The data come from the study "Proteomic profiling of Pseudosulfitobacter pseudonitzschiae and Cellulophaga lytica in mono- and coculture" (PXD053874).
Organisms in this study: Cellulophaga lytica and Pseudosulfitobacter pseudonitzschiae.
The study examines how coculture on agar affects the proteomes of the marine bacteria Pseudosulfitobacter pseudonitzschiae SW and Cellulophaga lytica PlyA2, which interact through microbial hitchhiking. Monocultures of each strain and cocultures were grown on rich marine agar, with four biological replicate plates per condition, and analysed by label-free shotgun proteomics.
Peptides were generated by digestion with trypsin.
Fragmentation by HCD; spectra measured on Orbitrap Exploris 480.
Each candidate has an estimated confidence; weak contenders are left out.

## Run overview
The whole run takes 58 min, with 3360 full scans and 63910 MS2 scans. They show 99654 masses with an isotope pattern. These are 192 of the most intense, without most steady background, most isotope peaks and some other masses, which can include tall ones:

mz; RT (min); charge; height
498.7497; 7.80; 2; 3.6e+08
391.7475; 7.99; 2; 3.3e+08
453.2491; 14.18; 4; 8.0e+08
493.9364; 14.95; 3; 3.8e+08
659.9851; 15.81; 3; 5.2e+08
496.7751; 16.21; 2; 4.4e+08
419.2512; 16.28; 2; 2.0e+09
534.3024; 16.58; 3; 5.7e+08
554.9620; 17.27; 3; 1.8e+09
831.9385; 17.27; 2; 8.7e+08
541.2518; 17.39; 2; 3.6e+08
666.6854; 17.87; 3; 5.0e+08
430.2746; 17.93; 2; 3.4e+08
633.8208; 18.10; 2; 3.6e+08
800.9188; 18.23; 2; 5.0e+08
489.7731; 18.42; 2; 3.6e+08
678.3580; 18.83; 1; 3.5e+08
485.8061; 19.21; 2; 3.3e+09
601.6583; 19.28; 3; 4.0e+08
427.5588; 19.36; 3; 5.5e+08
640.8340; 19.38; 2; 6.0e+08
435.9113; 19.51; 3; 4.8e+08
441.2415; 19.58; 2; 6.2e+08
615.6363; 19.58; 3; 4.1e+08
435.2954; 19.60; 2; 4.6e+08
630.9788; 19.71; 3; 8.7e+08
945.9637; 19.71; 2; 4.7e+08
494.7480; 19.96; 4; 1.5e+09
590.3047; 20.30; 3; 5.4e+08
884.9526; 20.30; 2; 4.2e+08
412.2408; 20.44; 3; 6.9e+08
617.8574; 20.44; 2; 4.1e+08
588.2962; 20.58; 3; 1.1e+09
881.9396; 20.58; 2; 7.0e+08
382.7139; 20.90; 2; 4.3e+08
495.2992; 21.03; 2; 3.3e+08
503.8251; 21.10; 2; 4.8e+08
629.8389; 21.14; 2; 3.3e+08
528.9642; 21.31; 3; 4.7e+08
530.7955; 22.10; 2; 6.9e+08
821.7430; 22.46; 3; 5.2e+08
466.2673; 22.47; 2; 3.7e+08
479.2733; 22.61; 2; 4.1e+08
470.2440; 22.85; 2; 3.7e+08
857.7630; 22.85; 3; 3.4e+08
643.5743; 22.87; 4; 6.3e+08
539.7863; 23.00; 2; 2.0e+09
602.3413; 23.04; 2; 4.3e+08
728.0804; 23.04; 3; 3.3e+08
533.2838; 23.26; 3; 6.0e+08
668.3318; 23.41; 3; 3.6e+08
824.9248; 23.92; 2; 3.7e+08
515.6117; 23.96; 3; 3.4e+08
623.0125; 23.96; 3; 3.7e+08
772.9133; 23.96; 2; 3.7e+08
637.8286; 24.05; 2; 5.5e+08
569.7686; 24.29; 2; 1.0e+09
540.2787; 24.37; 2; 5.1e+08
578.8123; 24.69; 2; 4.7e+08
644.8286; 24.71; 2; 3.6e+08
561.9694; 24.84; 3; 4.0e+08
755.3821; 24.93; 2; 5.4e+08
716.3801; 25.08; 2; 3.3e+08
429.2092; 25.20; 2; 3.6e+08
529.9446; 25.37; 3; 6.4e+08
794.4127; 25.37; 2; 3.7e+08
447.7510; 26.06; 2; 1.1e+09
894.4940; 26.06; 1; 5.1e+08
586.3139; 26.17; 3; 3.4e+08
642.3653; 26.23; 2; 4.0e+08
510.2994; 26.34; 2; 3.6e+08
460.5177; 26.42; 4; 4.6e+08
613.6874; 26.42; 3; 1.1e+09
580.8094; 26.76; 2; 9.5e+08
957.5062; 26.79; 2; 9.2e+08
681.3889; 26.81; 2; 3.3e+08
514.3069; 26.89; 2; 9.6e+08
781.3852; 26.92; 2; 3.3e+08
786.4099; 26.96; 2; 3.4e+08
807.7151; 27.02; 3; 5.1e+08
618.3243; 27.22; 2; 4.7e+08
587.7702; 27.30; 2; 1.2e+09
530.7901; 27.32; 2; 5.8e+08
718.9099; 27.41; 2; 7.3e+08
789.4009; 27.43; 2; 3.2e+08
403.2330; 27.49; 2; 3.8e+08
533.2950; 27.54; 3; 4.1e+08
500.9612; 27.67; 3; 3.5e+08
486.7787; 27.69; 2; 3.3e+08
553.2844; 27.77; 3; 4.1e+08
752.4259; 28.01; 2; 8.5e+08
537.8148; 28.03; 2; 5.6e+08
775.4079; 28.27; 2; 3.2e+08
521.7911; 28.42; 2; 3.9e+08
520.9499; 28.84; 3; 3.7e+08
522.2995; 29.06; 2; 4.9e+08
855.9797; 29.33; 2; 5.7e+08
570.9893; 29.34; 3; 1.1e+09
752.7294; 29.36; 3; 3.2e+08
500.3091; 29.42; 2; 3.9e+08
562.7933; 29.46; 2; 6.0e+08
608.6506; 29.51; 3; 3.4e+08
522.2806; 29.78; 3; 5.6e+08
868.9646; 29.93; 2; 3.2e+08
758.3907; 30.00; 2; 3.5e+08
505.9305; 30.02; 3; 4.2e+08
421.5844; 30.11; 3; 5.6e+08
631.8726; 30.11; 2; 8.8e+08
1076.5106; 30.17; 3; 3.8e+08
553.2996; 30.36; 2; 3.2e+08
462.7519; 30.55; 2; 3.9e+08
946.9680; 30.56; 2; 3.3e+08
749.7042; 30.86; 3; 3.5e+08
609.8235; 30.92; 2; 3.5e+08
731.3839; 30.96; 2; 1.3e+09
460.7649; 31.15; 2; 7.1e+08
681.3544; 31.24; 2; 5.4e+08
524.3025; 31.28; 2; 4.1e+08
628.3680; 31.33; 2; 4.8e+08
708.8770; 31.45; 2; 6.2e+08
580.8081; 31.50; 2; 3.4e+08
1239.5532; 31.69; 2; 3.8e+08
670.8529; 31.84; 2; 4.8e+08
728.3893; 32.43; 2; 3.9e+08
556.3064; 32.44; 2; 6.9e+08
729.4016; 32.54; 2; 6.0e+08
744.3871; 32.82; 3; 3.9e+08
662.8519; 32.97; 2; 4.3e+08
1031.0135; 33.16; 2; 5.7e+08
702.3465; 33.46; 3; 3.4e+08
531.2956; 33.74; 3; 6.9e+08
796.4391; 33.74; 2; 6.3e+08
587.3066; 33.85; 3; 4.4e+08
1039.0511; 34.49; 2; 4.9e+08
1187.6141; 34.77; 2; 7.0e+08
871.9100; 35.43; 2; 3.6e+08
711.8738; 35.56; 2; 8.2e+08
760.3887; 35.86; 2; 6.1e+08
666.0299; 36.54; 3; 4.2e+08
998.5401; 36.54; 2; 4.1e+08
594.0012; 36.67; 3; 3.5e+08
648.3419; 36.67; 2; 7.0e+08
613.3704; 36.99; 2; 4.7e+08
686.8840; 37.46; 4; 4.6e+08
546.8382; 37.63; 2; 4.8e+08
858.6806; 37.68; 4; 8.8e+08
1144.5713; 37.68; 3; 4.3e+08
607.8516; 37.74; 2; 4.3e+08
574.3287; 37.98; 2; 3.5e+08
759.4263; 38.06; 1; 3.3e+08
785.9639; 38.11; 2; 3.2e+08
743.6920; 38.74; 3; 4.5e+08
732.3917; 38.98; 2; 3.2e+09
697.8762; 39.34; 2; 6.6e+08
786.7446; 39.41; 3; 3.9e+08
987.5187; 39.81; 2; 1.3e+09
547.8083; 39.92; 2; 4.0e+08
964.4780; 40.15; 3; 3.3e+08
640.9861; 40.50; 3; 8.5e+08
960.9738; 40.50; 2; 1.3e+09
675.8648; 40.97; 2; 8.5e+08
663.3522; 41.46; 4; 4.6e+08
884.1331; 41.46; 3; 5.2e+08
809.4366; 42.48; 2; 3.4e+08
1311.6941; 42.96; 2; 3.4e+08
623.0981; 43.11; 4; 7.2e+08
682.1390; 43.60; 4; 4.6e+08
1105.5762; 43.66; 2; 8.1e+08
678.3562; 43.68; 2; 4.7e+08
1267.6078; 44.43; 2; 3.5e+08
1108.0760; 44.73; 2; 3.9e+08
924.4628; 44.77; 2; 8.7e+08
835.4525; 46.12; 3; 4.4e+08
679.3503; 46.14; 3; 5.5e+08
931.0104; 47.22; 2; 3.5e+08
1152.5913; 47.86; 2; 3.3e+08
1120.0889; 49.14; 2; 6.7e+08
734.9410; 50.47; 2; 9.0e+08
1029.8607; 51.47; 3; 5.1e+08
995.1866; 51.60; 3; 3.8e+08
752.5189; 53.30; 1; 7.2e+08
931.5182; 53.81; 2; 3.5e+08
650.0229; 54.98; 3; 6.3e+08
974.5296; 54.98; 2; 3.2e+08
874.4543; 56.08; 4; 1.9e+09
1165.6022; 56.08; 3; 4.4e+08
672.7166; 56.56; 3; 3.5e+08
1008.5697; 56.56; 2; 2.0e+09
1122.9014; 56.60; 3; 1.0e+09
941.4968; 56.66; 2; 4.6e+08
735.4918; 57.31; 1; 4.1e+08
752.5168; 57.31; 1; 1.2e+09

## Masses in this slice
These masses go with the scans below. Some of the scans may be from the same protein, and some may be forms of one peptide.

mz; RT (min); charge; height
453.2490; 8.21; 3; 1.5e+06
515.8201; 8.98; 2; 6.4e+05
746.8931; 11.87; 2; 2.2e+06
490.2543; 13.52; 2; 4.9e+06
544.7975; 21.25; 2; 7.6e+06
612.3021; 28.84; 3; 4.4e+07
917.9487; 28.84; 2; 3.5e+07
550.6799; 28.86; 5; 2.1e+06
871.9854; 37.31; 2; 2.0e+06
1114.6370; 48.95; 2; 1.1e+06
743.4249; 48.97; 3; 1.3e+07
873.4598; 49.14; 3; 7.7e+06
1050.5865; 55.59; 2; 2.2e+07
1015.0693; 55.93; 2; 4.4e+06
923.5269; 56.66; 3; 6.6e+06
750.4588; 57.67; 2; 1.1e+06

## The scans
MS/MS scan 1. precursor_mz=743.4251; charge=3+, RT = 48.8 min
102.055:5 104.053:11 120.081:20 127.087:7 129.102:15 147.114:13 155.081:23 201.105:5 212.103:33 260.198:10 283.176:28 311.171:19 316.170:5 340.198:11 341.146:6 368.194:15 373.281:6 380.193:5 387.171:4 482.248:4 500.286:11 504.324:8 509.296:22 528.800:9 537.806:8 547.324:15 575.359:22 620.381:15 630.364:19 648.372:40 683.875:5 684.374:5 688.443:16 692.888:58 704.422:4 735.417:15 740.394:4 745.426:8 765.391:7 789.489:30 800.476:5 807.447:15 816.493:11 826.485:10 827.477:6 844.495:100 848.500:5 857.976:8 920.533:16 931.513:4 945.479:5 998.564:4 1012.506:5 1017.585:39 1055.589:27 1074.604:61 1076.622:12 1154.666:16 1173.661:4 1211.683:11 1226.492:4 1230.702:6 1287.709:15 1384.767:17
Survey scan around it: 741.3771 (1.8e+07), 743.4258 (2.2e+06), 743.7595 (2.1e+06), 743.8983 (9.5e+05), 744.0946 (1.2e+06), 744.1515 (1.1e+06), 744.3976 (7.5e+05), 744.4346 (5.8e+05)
Ranking:
#1 KASFITPVPGGVGPMTIAMLLK | very high
Protein: Bifunctional protein FolD (folD, F0RF32)
Peak labels:
102.055 5 unknown
104.053 11 imm(M)
120.081 20 imm(F)
127.087 7 internal-PG-CO
129.102 15 y1-H2O+
147.114 13 y1+
155.081 23 internal-PG
201.105 5 unknown
212.103 33 internal-PGG
260.198 10 y2+
283.176 28 unknown
311.171 19 internal-VPGG
316.170 5 internal-IAM
340.198 11 unknown
341.146 6 unknown
368.194 15 internal-PGGVG
373.281 6 y3+
380.193 5 unknown
387.171 4 internal-GPMT
482.248 4 unknown
500.286 11 y9-H2O++
504.324 8 y4+
509.296 22 y9++
528.800 9 y10-H2O++
537.806 8 y10++
547.324 15 b5+
575.359 22 y5+
620.381 15 a6+
630.364 19 b6-H2O+
648.372 40 b6+
683.875 5 unknown
684.374 5 y14-NH3++
688.443 16 y6+
692.888 58 y14++
704.422 4 unknown
735.417 15 unknown
740.394 4 unknown
745.426 8 b7+
765.391 7 unknown
789.489 30 y7+
800.476 5 unknown
807.447 15 unknown
816.493 11 unknown
826.485 10 b8-H2O+
827.477 6 unknown
844.495 100 b8+
848.500 5 unknown
857.976 8 unknown
920.533 16 y8+
931.513 4 unknown
945.479 5 unknown
998.564 4 b10+
1012.506 5 unknown
1017.585 39 y9+
1055.589 27 b11+
1074.604 61 y10+
1076.622 12 unknown
1154.666 16 b12+
1173.661 4 unknown
1211.683 11 b13+
1226.492 4 unknown
1230.702 6 y12+
1287.709 15 y13+
1384.767 17 y14+

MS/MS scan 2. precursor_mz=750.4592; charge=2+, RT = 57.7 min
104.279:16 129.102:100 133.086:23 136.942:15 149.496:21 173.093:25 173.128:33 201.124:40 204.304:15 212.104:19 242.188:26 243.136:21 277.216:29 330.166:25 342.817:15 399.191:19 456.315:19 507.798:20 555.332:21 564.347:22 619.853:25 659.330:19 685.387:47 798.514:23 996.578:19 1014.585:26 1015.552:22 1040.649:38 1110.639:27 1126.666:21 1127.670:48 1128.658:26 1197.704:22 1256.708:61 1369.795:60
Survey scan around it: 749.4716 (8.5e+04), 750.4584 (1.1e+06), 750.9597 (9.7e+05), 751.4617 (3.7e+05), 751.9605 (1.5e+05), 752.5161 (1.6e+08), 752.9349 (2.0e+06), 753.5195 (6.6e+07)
Ranking: unknown

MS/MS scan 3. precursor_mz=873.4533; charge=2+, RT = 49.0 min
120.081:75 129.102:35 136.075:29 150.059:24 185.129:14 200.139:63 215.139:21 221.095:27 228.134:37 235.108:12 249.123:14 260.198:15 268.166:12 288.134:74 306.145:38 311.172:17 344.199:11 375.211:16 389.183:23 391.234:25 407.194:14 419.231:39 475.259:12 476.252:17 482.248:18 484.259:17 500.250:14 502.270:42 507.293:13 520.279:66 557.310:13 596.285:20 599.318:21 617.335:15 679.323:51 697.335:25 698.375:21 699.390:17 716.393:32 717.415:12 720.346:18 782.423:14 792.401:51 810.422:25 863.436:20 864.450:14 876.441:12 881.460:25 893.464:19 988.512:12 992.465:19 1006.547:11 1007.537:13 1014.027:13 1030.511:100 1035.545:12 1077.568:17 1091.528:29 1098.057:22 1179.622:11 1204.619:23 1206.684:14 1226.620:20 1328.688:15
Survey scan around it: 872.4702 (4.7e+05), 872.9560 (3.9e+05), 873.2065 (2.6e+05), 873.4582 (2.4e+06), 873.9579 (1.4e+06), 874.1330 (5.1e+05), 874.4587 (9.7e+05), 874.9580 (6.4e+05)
Ranking:
#1 ASFITPVPGGVGPMTIAM | very high
Protein: Bifunctional protein FolD (folD, F0RF32)
Peak labels:
120.081 75 imm(F)
129.102 35 unknown
136.075 29 unknown
150.059 24 y1+
185.129 14 internal-IA
200.139 63 unknown
215.139 21 internal-IT
221.095 27 y2+
228.134 37 unknown
235.108 12 internal-SF
249.123 14 unknown
260.198 15 unknown
268.166 12 unknown
288.134 74 b3-H2O+
306.145 38 b3+
311.172 17 internal-VPGG
344.199 11 unknown
375.211 16 unknown
389.183 23 unknown
391.234 25 a4+
407.194 14 unknown
419.231 39 b4+
475.259 12 unknown
476.252 17 unknown
482.248 18 unknown
484.259 17 unknown
500.250 14 unknown
502.270 42 b5-H2O+
507.293 13 internal-PVPGGV
520.279 66 b5+
557.310 13 unknown
596.285 20 unknown
599.318 21 b6-H2O+
617.335 15 b6+
679.323 51 unknown
697.335 25 unknown
698.375 21 unknown
699.390 17 unknown
716.393 32 b7+
717.415 12 unknown
720.346 18 y7+
782.423 14 unknown
792.401 51 unknown
810.422 25 unknown
863.436 20 unknown
864.450 14 precursor-H2O++
876.441 12 y9+
881.460 25 unknown
893.464 19 unknown
988.512 12 unknown
992.465 19 unknown
1006.547 11 unknown
1007.537 13 unknown
1014.027 13 unknown
1030.511 100 y11+
1035.545 12 unknown
1077.568 17 unknown
1091.528 29 unknown
1098.057 22 unknown
1179.622 11 unknown
1204.619 23 unknown
1206.684 14 unknown
1226.620 20 y13+
1328.688 15 unknown

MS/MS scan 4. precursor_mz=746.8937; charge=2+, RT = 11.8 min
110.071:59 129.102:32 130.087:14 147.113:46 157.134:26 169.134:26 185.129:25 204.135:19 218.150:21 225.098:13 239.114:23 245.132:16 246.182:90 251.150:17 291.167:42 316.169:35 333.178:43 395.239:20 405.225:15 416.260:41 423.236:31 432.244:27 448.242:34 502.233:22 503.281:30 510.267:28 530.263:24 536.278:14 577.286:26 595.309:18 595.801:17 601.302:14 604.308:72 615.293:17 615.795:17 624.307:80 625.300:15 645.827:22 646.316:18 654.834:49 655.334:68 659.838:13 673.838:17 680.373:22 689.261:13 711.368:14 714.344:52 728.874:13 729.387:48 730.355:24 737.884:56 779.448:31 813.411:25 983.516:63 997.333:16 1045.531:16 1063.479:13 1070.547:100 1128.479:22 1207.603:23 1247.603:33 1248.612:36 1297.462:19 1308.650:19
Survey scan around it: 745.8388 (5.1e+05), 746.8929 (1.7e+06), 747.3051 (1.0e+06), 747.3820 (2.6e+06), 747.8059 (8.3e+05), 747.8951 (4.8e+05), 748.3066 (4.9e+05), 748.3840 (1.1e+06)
Ranking: unidentified

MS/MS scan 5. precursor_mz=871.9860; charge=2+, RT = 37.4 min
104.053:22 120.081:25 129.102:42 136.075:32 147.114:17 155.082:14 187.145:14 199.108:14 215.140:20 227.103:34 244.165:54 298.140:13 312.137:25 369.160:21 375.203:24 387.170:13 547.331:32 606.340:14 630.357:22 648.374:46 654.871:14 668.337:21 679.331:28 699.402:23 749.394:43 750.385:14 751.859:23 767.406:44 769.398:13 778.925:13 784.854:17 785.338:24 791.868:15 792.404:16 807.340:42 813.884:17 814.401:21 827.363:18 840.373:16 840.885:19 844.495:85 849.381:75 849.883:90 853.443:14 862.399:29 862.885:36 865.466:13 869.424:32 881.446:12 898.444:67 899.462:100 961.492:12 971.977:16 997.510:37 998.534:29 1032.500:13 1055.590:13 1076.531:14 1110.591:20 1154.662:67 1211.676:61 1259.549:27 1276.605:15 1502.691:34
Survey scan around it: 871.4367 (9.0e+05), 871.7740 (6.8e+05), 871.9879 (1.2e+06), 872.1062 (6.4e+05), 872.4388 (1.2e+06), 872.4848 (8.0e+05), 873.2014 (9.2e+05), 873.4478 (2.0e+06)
Relative to scan 1, the neutral mass is about 485.30 Da lighter. Shared peaks include scan 1's b5+, b6+, b8+, b11+, b12+ and b13+. Shifted by that mass: scan 1's y14+ to 899.462 (y10+ here).
Ranking:
#1 KASFITPVPGGVGPMTIA | high
Protein: Bifunctional protein FolD (folD, F0RF32)
Peak labels:
104.053 22 imm(M)
120.081 25 imm(F)
129.102 42 unknown
136.075 32 unknown
147.114 17 unknown
155.082 14 unknown
187.145 14 unknown
199.108 14 unknown
215.140 20 unknown
227.103 34 unknown
244.165 54 unknown
298.140 13 unknown
312.137 25 unknown
369.160 21 unknown
375.203 24 unknown
387.170 13 internal-GPMT
547.331 32 b5+
606.340 14 b13++
630.357 22 b6-H2O+
648.374 46 b6+
654.871 14 b14++
668.337 21 unknown
679.331 28 unknown
699.402 23 unknown
749.394 43 unknown
750.385 14 unknown
751.859 23 unknown
767.406 44 unknown
769.398 13 unknown
778.925 13 unknown
784.854 17 unknown
785.338 24 unknown
791.868 15 unknown
792.404 16 unknown
807.340 42 unknown
813.884 17 unknown
814.401 21 unknown
827.363 18 unknown
840.373 16 unknown
840.885 19 unknown
844.495 85 b8+
849.381 75 unknown
849.883 90 unknown
853.443 14 unknown
862.399 29 unknown
862.885 36 unknown
865.466 13 unknown
869.424 32 unknown
881.446 12 y10-H2O+
898.444 67 unknown
899.462 100 y10+
961.492 12 unknown
971.977 16 unknown
997.510 37 unknown
998.534 29 y11+
1032.500 13 unknown
1055.590 13 b11+
1076.531 14 unknown
1110.591 20 unknown
1154.662 67 b12+
1211.676 61 b13+
1259.549 27 unknown
1276.605 15 unknown
1502.691 34 unknown

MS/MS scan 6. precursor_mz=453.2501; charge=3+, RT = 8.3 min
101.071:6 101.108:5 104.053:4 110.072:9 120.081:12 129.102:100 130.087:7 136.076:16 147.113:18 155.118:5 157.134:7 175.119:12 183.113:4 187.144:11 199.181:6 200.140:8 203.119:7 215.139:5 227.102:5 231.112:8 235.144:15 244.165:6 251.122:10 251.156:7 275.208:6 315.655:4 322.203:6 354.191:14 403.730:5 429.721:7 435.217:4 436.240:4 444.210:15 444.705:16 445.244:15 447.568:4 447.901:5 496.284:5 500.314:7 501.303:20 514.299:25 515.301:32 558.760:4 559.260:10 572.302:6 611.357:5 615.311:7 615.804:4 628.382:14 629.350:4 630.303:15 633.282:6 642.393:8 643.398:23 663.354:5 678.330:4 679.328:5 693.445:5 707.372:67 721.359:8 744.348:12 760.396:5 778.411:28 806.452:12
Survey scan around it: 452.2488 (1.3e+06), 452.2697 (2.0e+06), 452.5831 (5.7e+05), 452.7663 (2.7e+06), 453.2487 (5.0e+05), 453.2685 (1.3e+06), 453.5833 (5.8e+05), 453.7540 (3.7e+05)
Ranking: unknown

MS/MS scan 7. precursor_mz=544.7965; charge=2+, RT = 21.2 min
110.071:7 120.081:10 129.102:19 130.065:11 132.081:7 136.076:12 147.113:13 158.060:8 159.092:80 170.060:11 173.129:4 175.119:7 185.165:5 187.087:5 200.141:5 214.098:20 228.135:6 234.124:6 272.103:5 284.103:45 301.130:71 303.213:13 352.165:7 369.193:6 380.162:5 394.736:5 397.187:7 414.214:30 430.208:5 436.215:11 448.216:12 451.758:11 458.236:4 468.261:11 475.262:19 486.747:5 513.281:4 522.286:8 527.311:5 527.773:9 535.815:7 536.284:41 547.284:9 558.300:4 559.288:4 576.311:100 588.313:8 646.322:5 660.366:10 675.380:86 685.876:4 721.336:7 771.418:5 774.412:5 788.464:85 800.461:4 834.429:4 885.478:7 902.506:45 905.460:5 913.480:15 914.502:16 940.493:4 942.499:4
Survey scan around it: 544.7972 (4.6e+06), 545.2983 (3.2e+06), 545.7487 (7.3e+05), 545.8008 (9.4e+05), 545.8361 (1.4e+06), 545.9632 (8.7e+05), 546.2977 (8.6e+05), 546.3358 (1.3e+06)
Ranking:
#1 WNLVTGDRK | very high
Protein: Electron transport protein SCO1/SenC (Celly_1635, F0RAB5)
Peak labels:
110.071 7 unknown
120.081 10 unknown
129.102 19 y1-H2O+
130.065 11 unknown
132.081 7 unknown
136.076 12 unknown
147.113 13 y1+
158.060 8 unknown
159.092 80 imm(W)
170.060 11 unknown
173.129 4 unknown
175.119 7 unknown
185.165 5 unknown
187.087 5 unknown
200.141 5 internal-NL-CO
214.098 20 unknown
228.135 6 internal-NL
234.124 6 unknown
272.103 5 unknown
284.103 45 b2-NH3+
301.130 71 b2+
303.213 13 y2+
352.165 7 unknown
369.193 6 unknown
380.162 5 unknown
394.736 5 y7++
397.187 7 b3-NH3+
414.214 30 b3+
430.208 5 internal-TGDR
436.215 11 unknown
448.216 12 unknown
451.758 11 y8++
458.236 4 y4-NH3+
468.261 11 unknown
475.262 19 y4+
486.747 5 unknown
513.281 4 b4+
522.286 8 unknown
527.311 5 unknown
527.773 9 unknown
535.815 7 unknown
536.284 41 precursor-NH3++
547.284 9 unknown
558.300 4 y5-H2O+
559.288 4 y5-NH3+
576.311 100 y5+
588.313 8 unknown
646.322 5 unknown
660.366 10 unknown
675.380 86 y6+
685.876 4 unknown
721.336 7 unknown
771.418 5 unknown
774.412 5 unknown
788.464 85 y7+
800.461 4 unknown
834.429 4 unknown
885.478 7 y8-NH3+
902.506 45 y8+
905.460 5 unknown
913.480 15 unknown
914.502 16 unknown
940.493 4 unknown
942.499 4 unknown

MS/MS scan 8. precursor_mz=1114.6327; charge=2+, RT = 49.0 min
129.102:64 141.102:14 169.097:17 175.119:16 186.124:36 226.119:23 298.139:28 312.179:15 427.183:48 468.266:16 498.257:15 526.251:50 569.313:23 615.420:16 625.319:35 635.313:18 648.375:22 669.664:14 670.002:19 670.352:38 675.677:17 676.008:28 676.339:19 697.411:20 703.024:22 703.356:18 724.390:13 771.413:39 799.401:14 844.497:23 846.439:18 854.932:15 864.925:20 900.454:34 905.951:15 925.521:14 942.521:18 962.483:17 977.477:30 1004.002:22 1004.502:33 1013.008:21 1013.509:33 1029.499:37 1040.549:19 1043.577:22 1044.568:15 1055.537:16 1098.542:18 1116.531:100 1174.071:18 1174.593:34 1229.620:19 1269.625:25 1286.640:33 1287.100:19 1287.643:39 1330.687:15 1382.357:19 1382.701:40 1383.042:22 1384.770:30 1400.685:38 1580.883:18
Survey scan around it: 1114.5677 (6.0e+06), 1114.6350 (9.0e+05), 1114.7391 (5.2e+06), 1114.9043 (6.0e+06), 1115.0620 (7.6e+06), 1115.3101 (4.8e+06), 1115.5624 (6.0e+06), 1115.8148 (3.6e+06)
Same neutral mass as scan 1, in a different charge state and at about the same time. The peaks in common include that scan's b6+, b8+ and y14+.
Ranking:
#1 KASFITPVPGGVGPMTIAMLLK | low
Protein: Bifunctional protein FolD (folD, F0RF32), if the peptide is right
Peak labels:
129.102 64 y1-H2O+
141.102 14 unknown
169.097 17 unknown
175.119 16 unknown
186.124 36 unknown
226.119 23 unknown
298.139 28 unknown
312.179 15 unknown
427.183 48 unknown
468.266 16 unknown
498.257 15 unknown
526.251 50 unknown
569.313 23 b12-NH3++
615.420 16 unknown
625.319 35 unknown
635.313 18 unknown
648.375 22 b6+
669.664 14 unknown
670.002 19 unknown
670.352 38 unknown
675.677 17 unknown
676.008 28 unknown
676.339 19 unknown
697.411 20 unknown
703.024 22 unknown
703.356 18 unknown
724.390 13 unknown
771.413 39 unknown
799.401 14 unknown
844.497 23 b8+
846.439 18 unknown
854.932 15 unknown
864.925 20 unknown
900.454 34 unknown
905.951 15 unknown
925.521 14 unknown
942.521 18 unknown
962.483 17 unknown
977.477 30 unknown
1004.002 22 unknown
1004.502 33 unknown
1013.008 21 unknown
1013.509 33 unknown
1029.499 37 unknown
1040.549 19 unknown
1043.577 22 unknown
1044.568 15 unknown
1055.537 16 unknown
1098.542 18 unknown
1116.531 100 unknown
1174.071 18 unknown
1174.593 34 unknown
1229.620 19 unknown
1269.625 25 unknown
1286.640 33 unknown
1287.100 19 unknown
1287.643 39 unknown
1330.687 15 unknown
1382.357 19 unknown
1382.701 40 unknown
1383.042 22 unknown
1384.770 30 y14+
1400.685 38 unknown
1580.883 18 y16+

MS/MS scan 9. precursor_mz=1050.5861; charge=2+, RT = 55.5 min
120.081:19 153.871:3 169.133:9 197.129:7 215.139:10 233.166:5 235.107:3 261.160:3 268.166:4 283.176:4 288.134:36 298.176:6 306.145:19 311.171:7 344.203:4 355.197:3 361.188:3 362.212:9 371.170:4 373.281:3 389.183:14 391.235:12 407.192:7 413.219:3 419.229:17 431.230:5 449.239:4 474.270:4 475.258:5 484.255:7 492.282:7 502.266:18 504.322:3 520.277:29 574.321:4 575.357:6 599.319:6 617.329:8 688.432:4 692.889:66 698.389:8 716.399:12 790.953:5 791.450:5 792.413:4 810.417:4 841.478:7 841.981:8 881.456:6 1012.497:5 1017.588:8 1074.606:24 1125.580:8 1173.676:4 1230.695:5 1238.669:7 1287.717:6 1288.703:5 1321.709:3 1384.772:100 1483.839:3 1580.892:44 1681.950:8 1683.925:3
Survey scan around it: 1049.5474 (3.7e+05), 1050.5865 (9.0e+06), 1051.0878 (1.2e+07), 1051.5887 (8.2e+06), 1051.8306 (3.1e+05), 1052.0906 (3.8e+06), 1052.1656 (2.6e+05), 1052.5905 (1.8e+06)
Compared with scan 1, the neutral mass is about 128.10 Da lighter. Shared peaks include that scan's y4+, y5+, y9+, y10+, y12+, y13+, y14+ and y14++. Shifted by that mass: scan 1's b5+ to 419.229 (b4+ here), b6+ to 520.277 (b5+ here), b7+ to 617.329 (b6+ here), b8+ to 716.399 (b7+ here).
Ranking:
#1 ASFITPVPGGVGPMTIAMLLK | very high
Protein: Bifunctional protein FolD (folD, F0RF32)
Peak labels:
120.081 19 imm(F)
153.871 3 unknown
169.133 9 internal-PV-CO
197.129 7 internal-PV
215.139 10 internal-IT
233.166 5 internal-FI-CO
235.107 3 internal-SF
261.160 3 internal-FI
268.166 4 unknown
283.176 4 unknown
288.134 36 b3-H2O+
298.176 6 internal-TPV
306.145 19 b3+
311.171 7 internal-VPGG
344.203 4 unknown
355.197 3 unknown
361.188 3 unknown
362.212 9 unknown
371.170 4 unknown
373.281 3 y3+
389.183 14 unknown
391.235 12 a4+
407.192 7 unknown
413.219 3 unknown
419.229 17 b4+
431.230 5 unknown
449.239 4 internal-SFIT
474.270 4 unknown
475.258 5 unknown
484.255 7 unknown
492.282 7 a5+
502.266 18 b5-H2O+
504.322 3 y4+
520.277 29 b5+
574.321 4 unknown
575.357 6 y5+
599.319 6 b6-H2O+
617.329 8 b6+
688.432 4 unknown
692.889 66 y14++
698.389 8 b7-H2O+
716.399 12 b7+
790.953 5 y16++
791.450 5 y16++ isotope
792.413 4 unknown
810.417 4 unknown
841.478 7 y17++
841.981 8 y17++ isotope
881.456 6 unknown
1012.497 5 unknown
1017.588 8 y9+
1074.606 24 y10+
1125.580 8 unknown
1173.676 4 y11+
1230.695 5 y12+
1238.669 7 unknown
1287.717 6 y13+
1288.703 5 unknown
1321.709 3 unknown
1384.772 100 y14+
1483.839 3 y15+
1580.892 44 y16+
1681.950 8 y17+
1683.925 3 unknown

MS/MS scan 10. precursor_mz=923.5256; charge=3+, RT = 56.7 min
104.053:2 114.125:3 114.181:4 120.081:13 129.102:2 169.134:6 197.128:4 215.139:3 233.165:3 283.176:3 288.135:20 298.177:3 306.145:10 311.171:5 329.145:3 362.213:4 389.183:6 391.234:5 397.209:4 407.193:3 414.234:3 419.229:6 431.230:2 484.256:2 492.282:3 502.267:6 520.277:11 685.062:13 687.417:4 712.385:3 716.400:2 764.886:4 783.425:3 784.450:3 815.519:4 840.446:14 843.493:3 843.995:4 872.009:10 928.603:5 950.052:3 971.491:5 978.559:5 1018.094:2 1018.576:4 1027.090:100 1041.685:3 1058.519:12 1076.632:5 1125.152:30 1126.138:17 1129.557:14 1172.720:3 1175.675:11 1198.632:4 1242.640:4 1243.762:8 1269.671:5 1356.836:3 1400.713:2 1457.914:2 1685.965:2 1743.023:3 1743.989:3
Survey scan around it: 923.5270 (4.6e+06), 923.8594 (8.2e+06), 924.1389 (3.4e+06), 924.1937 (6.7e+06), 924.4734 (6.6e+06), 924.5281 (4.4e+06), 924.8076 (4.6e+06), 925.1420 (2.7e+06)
Relative to scan 9, this peptide measures about 668.40 Da heavier. Recurring here: that scan's b3+, b4+, b5+ and b7+. Shifted by that mass: that scan's y3+ to 1041.685 (y9+ here), y4+ to 1172.720 (y10+ here), y5+ to 1243.762 (y11+ here), y9+ to 1685.965 (y15+ here), y10+ to 1743.023 (y16+ here).
Ranking:
#1 ASFITPVPGGVGPMTIAMLLKNTLLAR | very high
Protein: Bifunctional protein FolD (folD, F0RF32)
Peak labels:
104.053 2 imm(M)
114.125 3 unknown
114.181 4 unknown
120.081 13 imm(F)
129.102 2 unknown
169.134 6 internal-PV-CO
197.128 4 internal-PV
215.139 3 internal-IT
233.165 3 unknown
283.176 3 unknown
288.135 20 b3-H2O+
298.177 3 internal-TPV
306.145 10 b3+
311.171 5 internal-VPGG
329.145 3 unknown
362.213 4 unknown
389.183 6 unknown
391.234 5 a4+
397.209 4 unknown
407.193 3 unknown
414.234 3 unknown
419.229 6 b4+
431.230 2 unknown
484.256 2 unknown
492.282 3 a5+
502.267 6 b5-H2O+
520.277 11 b5+
685.062 13 unknown
687.417 4 y6+
712.385 3 unknown
716.400 2 b7+
764.886 4 unknown
783.425 3 unknown
784.450 3 unknown
815.519 4 y7+
840.446 14 unknown
843.493 3 y15++
843.995 4 y15++ isotope
872.009 10 y16++
928.603 5 y8+
950.052 3 y18++
971.491 5 unknown
978.559 5 y19++
1018.094 2 y20-H2O++
1018.576 4 y20-NH3++
1027.090 100 y20++
1041.685 3 y9+
1058.519 12 unknown
1076.632 5 y21++
1125.152 30 y22++
1126.138 17 unknown
1129.557 14 unknown
1172.720 3 y10+
1175.675 11 y23++
1198.632 4 unknown
1242.640 4 unknown
1243.762 8 y11+
1269.671 5 unknown
1356.836 3 y12+
1400.713 2 unknown
1457.914 2 y13+
1685.965 2 y15+
1743.023 3 y16+
1743.989 3 unknown

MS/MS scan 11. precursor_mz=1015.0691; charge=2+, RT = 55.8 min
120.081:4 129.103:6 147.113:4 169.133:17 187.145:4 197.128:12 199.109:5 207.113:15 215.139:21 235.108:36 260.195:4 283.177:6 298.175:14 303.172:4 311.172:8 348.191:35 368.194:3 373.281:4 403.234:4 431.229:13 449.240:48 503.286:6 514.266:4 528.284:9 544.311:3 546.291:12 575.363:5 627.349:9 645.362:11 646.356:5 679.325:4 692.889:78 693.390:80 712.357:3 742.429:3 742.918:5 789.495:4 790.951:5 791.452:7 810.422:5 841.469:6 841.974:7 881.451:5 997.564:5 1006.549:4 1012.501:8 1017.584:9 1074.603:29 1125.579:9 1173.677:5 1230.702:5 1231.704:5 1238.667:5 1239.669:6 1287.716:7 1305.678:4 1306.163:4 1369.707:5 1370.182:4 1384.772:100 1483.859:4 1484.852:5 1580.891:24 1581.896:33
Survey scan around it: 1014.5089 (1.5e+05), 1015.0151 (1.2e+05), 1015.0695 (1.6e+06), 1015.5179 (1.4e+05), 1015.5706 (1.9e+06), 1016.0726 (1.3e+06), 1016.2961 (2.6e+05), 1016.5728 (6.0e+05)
Compared with scan 9, the neutral mass is about 71.03 Da lighter. The peaks in common include scan 9's y12+, y13+, y14+, y14++, y15+, y16+, y16++ and y17++. Shifted by that mass: scan 9's b3+ to 235.108 (b2+ here), b4+ to 348.191 (b3+ here), b5+ to 449.240 (b4+ here), b6+ to 546.291 (b5+ here), b7+ to 645.362 (b6+ here).
Ranking:
#1 SFITPVPGGVGPMTIAMLLK | very high
Protein: Bifunctional protein FolD (folD, F0RF32)
Peak labels:
120.081 4 imm(F)
129.103 6 y1-H2O+
147.113 4 y1+
169.133 17 internal-PV-CO
187.145 4 internal-IT-CO
197.128 12 internal-PV
199.109 5 internal-TP
207.113 15 a2+
215.139 21 internal-IT
235.108 36 b2+
260.195 4 y2+
283.177 6 unknown
298.175 14 internal-TPV
303.172 4 unknown
311.172 8 internal-VPGG
348.191 35 b3+
368.194 3 internal-PGGVG
373.281 4 y3+
403.234 4 unknown
431.229 13 b4-H2O+
449.240 48 b4+
503.286 6 unknown
514.266 4 internal-PMTIA
528.284 9 b5-H2O+
544.311 3 unknown
546.291 12 b5+
575.363 5 y5+
627.349 9 b6-H2O+
645.362 11 b6+
646.356 5 unknown
679.325 4 unknown
692.889 78 y14++
693.390 80 y14++ isotope
712.357 3 unknown
742.429 3 y15++
742.918 5 unknown
789.495 4 y7+
790.951 5 y16++
791.452 7 y16++ isotope
810.422 5 unknown
841.469 6 y17++
841.974 7 y17++ isotope
881.451 5 unknown
997.564 5 unknown
1006.549 4 precursor-NH3++
1012.501 8 unknown
1017.584 9 y9+
1074.603 29 y10+
1125.579 9 unknown
1173.677 5 y11+
1230.702 5 y12+
1231.704 5 y12+ isotope
1238.667 5 unknown
1239.669 6 unknown
1287.716 7 y13+
1305.678 4 unknown
1306.163 4 unknown
1369.707 5 unknown
1370.182 4 unknown
1384.772 100 y14+
1483.859 4 y15+
1484.852 5 y15+ isotope
1580.891 24 y16+
1581.896 33 y16+ isotope

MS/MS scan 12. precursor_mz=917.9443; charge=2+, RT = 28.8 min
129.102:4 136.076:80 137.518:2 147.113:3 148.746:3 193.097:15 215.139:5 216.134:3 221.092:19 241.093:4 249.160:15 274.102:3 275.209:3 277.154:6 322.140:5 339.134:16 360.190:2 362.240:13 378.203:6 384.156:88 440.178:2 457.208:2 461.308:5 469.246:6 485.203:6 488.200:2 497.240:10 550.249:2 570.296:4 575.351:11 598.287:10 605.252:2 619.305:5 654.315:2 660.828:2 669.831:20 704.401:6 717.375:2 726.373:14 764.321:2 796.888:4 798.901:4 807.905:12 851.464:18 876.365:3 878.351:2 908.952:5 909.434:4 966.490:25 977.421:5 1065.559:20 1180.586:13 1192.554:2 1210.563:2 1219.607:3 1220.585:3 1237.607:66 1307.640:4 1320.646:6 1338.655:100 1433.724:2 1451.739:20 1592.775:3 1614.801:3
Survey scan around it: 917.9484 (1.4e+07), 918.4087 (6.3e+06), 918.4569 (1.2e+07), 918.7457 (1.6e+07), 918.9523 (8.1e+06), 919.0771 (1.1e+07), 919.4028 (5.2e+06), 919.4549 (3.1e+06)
Ranking:
#1 GYYITGDVDFENVSKK | high
Protein: Bifunctional protein FolD (folD, F0RF32)
Peak labels:
129.102 4 y1-H2O+
136.076 80 imm(Y)
137.518 2 unknown
147.113 3 y1+
148.746 3 unknown
193.097 15 a2+
215.139 5 internal-IT
216.134 3 internal-SK
221.092 19 b2+
241.093 4 unknown
249.160 15 internal-YI-CO
274.102 3 internal-TGD
275.209 3 y2+
277.154 6 internal-YI
322.140 5 unknown
339.134 16 unknown
360.190 2 internal-YIT-H2O
362.240 13 y3+
378.203 6 internal-YIT
384.156 88 b3+
440.178 2 unknown
457.208 2 unknown
461.308 5 y4+
469.246 6 a4+
485.203 6 unknown
488.200 2 unknown
497.240 10 b4+
550.249 2 unknown
570.296 4 a5+
575.351 11 y5+
598.287 10 b5+
605.252 2 unknown
619.305 5 y11++
654.315 2 unknown
660.828 2 y12-H2O++
669.831 20 y12++
704.401 6 y6+
717.375 2 unknown
726.373 14 y13++
764.321 2 unknown
796.888 4 unknown
798.901 4 y14-H2O++
807.905 12 y14++
851.464 18 y7+
876.365 3 unknown
878.351 2 unknown
908.952 5 unknown
909.434 4 precursor-NH3++
966.490 25 y8+
977.421 5 unknown
1065.559 20 y9+
1180.586 13 y10+
1192.554 2 unknown
1210.563 2 unknown
1219.607 3 y11-H2O+
1220.585 3 y11-NH3+
1237.607 66 y11+
1307.640 4 unknown
1320.646 6 y12-H2O+
1338.655 100 y12+
1433.724 2 y13-H2O+
1451.739 20 y13+
1592.775 3 unknown
1614.801 3 y14+

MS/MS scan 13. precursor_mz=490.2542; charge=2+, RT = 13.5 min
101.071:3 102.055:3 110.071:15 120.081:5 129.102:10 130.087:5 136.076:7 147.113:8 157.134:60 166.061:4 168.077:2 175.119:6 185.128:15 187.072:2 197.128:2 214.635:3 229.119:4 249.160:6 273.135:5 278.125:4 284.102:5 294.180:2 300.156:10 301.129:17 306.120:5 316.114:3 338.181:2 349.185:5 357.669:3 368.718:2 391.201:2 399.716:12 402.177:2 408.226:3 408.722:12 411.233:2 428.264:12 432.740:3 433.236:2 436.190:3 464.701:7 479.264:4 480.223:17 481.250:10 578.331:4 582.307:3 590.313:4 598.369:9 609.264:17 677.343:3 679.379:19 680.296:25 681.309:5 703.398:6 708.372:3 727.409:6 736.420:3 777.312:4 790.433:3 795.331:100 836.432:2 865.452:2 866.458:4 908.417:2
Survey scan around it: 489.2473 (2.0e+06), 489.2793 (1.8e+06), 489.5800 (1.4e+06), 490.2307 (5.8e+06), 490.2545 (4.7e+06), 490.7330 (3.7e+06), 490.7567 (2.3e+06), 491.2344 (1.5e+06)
Ranking:
#1 YHTVANFK | very high
Protein: Electron transport protein SCO1/SenC (Celly_1635, F0RAB5)
Peak labels:
101.071 3 unknown
102.055 3 unknown
110.071 15 imm(H)
120.081 5 imm(F)
129.102 10 y1-H2O+
130.087 5 y1-NH3+
136.076 7 imm(Y)
147.113 8 y1+
157.134 60 unknown
166.061 4 unknown
168.077 2 unknown
175.119 6 unknown
185.128 15 unknown
187.072 2 unknown
197.128 2 unknown
214.635 3 unknown
229.119 4 unknown
249.160 6 unknown
273.135 5 a2+
278.125 4 unknown
284.102 5 unknown
294.180 2 y2+
300.156 10 unknown
301.129 17 b2+
306.120 5 unknown
316.114 3 unknown
338.181 2 internal-HTV
349.185 5 unknown
357.669 3 unknown
368.718 2 unknown
391.201 2 y3-NH3+
399.716 12 y7-H2O++
402.177 2 b3+
408.226 3 y3+
408.722 12 y7++
411.233 2 unknown
428.264 12 unknown
432.740 3 unknown
433.236 2 unknown
436.190 3 unknown
464.701 7 unknown
479.264 4 y4+
480.223 17 unknown
481.250 10 precursor-H2O++
578.331 4 y5+
582.307 3 unknown
590.313 4 unknown
598.369 9 unknown
609.264 17 unknown
677.343 3 unknown
679.379 19 y6+
680.296 25 unknown
681.309 5 unknown
703.398 6 unknown
708.372 3 unknown
727.409 6 unknown
736.420 3 unknown
777.312 4 unknown
790.433 3 unknown
795.331 100 unknown
836.432 2 unknown
865.452 2 unknown
866.458 4 unknown
908.417 2 unknown
Probable second peptide in the scan: AIDAEMSSR [z=2] - 175.119: y1+, 185.128: b2+, 300.156: b3+, 349.185: y3+, 480.223: y4+, 609.264: y5+, 795.331: y7+, 908.417: y8+

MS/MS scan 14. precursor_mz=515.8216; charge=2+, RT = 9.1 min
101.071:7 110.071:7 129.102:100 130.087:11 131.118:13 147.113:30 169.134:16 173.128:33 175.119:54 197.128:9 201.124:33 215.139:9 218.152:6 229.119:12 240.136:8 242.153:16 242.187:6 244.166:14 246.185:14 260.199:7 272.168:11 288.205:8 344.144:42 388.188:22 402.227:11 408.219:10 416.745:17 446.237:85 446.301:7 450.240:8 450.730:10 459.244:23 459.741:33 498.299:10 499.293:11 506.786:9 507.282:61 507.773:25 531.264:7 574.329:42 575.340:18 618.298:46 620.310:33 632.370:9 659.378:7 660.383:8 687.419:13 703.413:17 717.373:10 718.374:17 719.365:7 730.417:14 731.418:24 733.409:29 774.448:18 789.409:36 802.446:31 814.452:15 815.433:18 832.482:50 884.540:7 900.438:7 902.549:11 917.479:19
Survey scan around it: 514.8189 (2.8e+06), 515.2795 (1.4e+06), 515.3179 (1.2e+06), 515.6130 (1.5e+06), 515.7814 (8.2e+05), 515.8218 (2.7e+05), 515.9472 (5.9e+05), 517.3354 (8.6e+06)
Ranking: none found

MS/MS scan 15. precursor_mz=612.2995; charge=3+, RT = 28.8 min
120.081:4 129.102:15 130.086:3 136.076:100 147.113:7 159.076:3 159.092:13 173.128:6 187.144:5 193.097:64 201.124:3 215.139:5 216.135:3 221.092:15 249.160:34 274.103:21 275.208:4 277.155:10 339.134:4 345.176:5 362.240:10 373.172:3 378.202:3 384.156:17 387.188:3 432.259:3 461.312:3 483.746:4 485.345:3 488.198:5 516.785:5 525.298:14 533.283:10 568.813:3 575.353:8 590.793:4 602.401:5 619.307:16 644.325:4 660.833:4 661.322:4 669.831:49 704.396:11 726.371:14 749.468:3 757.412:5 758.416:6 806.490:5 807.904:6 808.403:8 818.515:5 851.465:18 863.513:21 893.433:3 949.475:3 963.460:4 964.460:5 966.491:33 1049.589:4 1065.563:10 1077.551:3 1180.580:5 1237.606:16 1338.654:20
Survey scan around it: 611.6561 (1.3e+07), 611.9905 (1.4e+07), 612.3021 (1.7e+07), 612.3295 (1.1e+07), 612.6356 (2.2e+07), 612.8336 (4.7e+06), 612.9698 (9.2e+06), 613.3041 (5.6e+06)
Same neutral mass as scan 12, at another charge and at about the same time. Recurring here: that scan's y9+, y10+, y11+, y11++, y12+, y12++, y13++ and y14++.
Ranking:
#1 GYYITGDVDFENVSKK | very high
Protein: Bifunctional protein FolD (folD, F0RF32)
Peak labels:
120.081 4 imm(F)
129.102 15 y1-H2O+
130.086 3 y1-NH3+
136.076 100 imm(Y)
147.113 7 y1+
159.076 3 internal-TG
159.092 13 unknown
173.128 6 unknown
187.144 5 internal-IT-CO
193.097 64 a2+
201.124 3 unknown
215.139 5 internal-IT
216.135 3 internal-SK
221.092 15 b2+
249.160 34 internal-YI-CO
274.103 21 internal-TGD
275.208 4 y2+
277.155 10 internal-YI
339.134 4 unknown
345.176 5 unknown
362.240 10 y3+
373.172 3 internal-TGDV
378.202 3 internal-YIT
384.156 17 b3+
387.188 3 internal-ITGD
432.259 3 unknown
461.312 3 y4+
483.746 4 y8++
485.345 3 unknown
488.198 5 unknown
516.785 5 unknown
525.298 14 unknown
533.283 10 y9++
568.813 3 unknown
575.353 8 y5+
590.793 4 y10++
602.401 5 unknown
619.307 16 y11++
644.325 4 unknown
660.833 4 unknown
661.322 4 y12-NH3++
669.831 49 y12++
704.396 11 y6+
726.371 14 y13++
749.468 3 unknown
757.412 5 unknown
758.416 6 unknown
806.490 5 unknown
807.904 6 y14++
808.403 8 y14++ isotope
818.515 5 unknown
851.465 18 y7+
863.513 21 unknown
893.433 3 unknown
949.475 3 unknown
963.460 4 unknown
964.460 5 unknown
966.491 33 y8+
1049.589 4 unknown
1065.563 10 y9+
1077.551 3 unknown
1180.580 5 y10+
1237.606 16 y11+
1338.654 20 y12+

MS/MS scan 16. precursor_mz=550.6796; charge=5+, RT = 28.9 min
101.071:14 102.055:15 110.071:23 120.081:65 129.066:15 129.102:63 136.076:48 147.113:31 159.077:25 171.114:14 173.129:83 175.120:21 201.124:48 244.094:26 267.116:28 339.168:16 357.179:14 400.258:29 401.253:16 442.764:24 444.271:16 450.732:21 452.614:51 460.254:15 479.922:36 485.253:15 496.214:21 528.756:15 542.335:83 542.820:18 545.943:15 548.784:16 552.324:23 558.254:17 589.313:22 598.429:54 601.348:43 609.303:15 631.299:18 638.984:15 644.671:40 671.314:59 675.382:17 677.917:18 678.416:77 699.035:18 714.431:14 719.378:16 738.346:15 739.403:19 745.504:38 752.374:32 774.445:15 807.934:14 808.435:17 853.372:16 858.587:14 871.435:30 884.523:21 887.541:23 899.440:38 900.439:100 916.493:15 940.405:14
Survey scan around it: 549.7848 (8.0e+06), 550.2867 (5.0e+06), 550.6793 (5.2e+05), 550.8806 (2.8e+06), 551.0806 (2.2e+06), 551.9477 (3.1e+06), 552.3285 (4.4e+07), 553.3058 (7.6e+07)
Ranking:
#1 TDLNNPYSMVHTENFVLVDKEKR | high
Protein: Electron transport protein SCO1/SenC (Celly_1635, F0RAB5)
Peak labels:
101.071 14 unknown
102.055 15 imm(E)
110.071 23 imm(H)
120.081 65 imm(F)
129.066 15 unknown
129.102 63 unknown
136.076 48 imm(Y)
147.113 31 unknown
159.077 25 unknown
171.114 14 unknown
173.129 83 unknown
175.120 21 y1+
201.124 48 unknown
244.094 26 unknown
267.116 28 unknown
339.168 16 unknown
357.179 14 unknown
400.258 29 unknown
401.253 16 unknown
442.764 24 unknown
444.271 16 y7++
450.732 21 unknown
452.614 51 unknown
460.254 15 unknown
479.922 36 unknown
485.253 15 unknown
496.214 21 unknown
528.756 15 unknown
542.335 83 y4-H2O+
542.820 18 unknown
545.943 15 unknown
548.784 16 unknown
552.324 23 unknown
558.254 17 b5+
589.313 22 unknown
598.429 54 unknown
601.348 43 unknown
609.303 15 unknown
631.299 18 unknown
638.984 15 unknown
644.671 40 y16+++
671.314 59 unknown
675.382 17 y5+
677.917 18 unknown
678.416 77 unknown
699.035 18 y17+++
714.431 14 unknown
719.378 16 unknown
738.346 15 unknown
739.403 19 y12++
745.504 38 unknown
752.374 32 unknown
774.445 15 y6+
807.934 14 y13++
808.435 17 y13++ isotope
853.372 16 unknown
858.587 14 unknown
871.435 30 unknown
884.523 21 unknown
887.541 23 y7+
899.440 38 unknown
900.439 100 unknown
916.493 15 unknown
940.405 14 unknown

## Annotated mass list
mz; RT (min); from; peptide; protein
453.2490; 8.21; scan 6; not assigned; -
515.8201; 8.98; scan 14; not assigned; -
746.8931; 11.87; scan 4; not assigned; -
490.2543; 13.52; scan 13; YHTVANFK; Electron transport protein SCO1/SenC (F0RAB5)
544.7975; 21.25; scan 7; WNLVTGDRK; Electron transport protein SCO1/SenC (F0RAB5)
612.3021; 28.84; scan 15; GYYITGDVDFENVSKK; folD
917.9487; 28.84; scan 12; GYYITGDVDFENVSKK; folD
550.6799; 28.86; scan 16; TDLNNPYSMVHTENFVLVDKEKR; Electron transport protein SCO1/SenC (F0RAB5)
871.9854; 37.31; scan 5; KASFITPVPGGVGPMTIA; folD
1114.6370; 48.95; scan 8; KASFITPVPGGVGPMTIAMLLK (uncertain); folD, if the peptide is right
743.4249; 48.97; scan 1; KASFITPVPGGVGPMTIAMLLK; folD
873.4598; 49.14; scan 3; ASFITPVPGGVGPMTIAM; folD
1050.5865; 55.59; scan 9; ASFITPVPGGVGPMTIAMLLK; folD
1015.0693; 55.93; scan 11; SFITPVPGGVGPMTIAMLLK; folD
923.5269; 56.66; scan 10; ASFITPVPGGVGPMTIAMLLKNTLLAR; folD
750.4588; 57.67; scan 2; not assigned; -

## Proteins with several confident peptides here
- Scans 1, 3, 5, 9, 10, 11, 12 and 15: 7 peptides of Bifunctional protein FolD (folD, F0RF32). These scans cover residues 245-287 of its 295 residues. Scan 8 may belong here too.
- Scans 7, 13 and 16: 3 peptides of Electron transport protein SCO1/SenC (Celly_1635, F0RAB5). These scans cover residues 59-66, 149-157 and 172-194 of its 223 residues.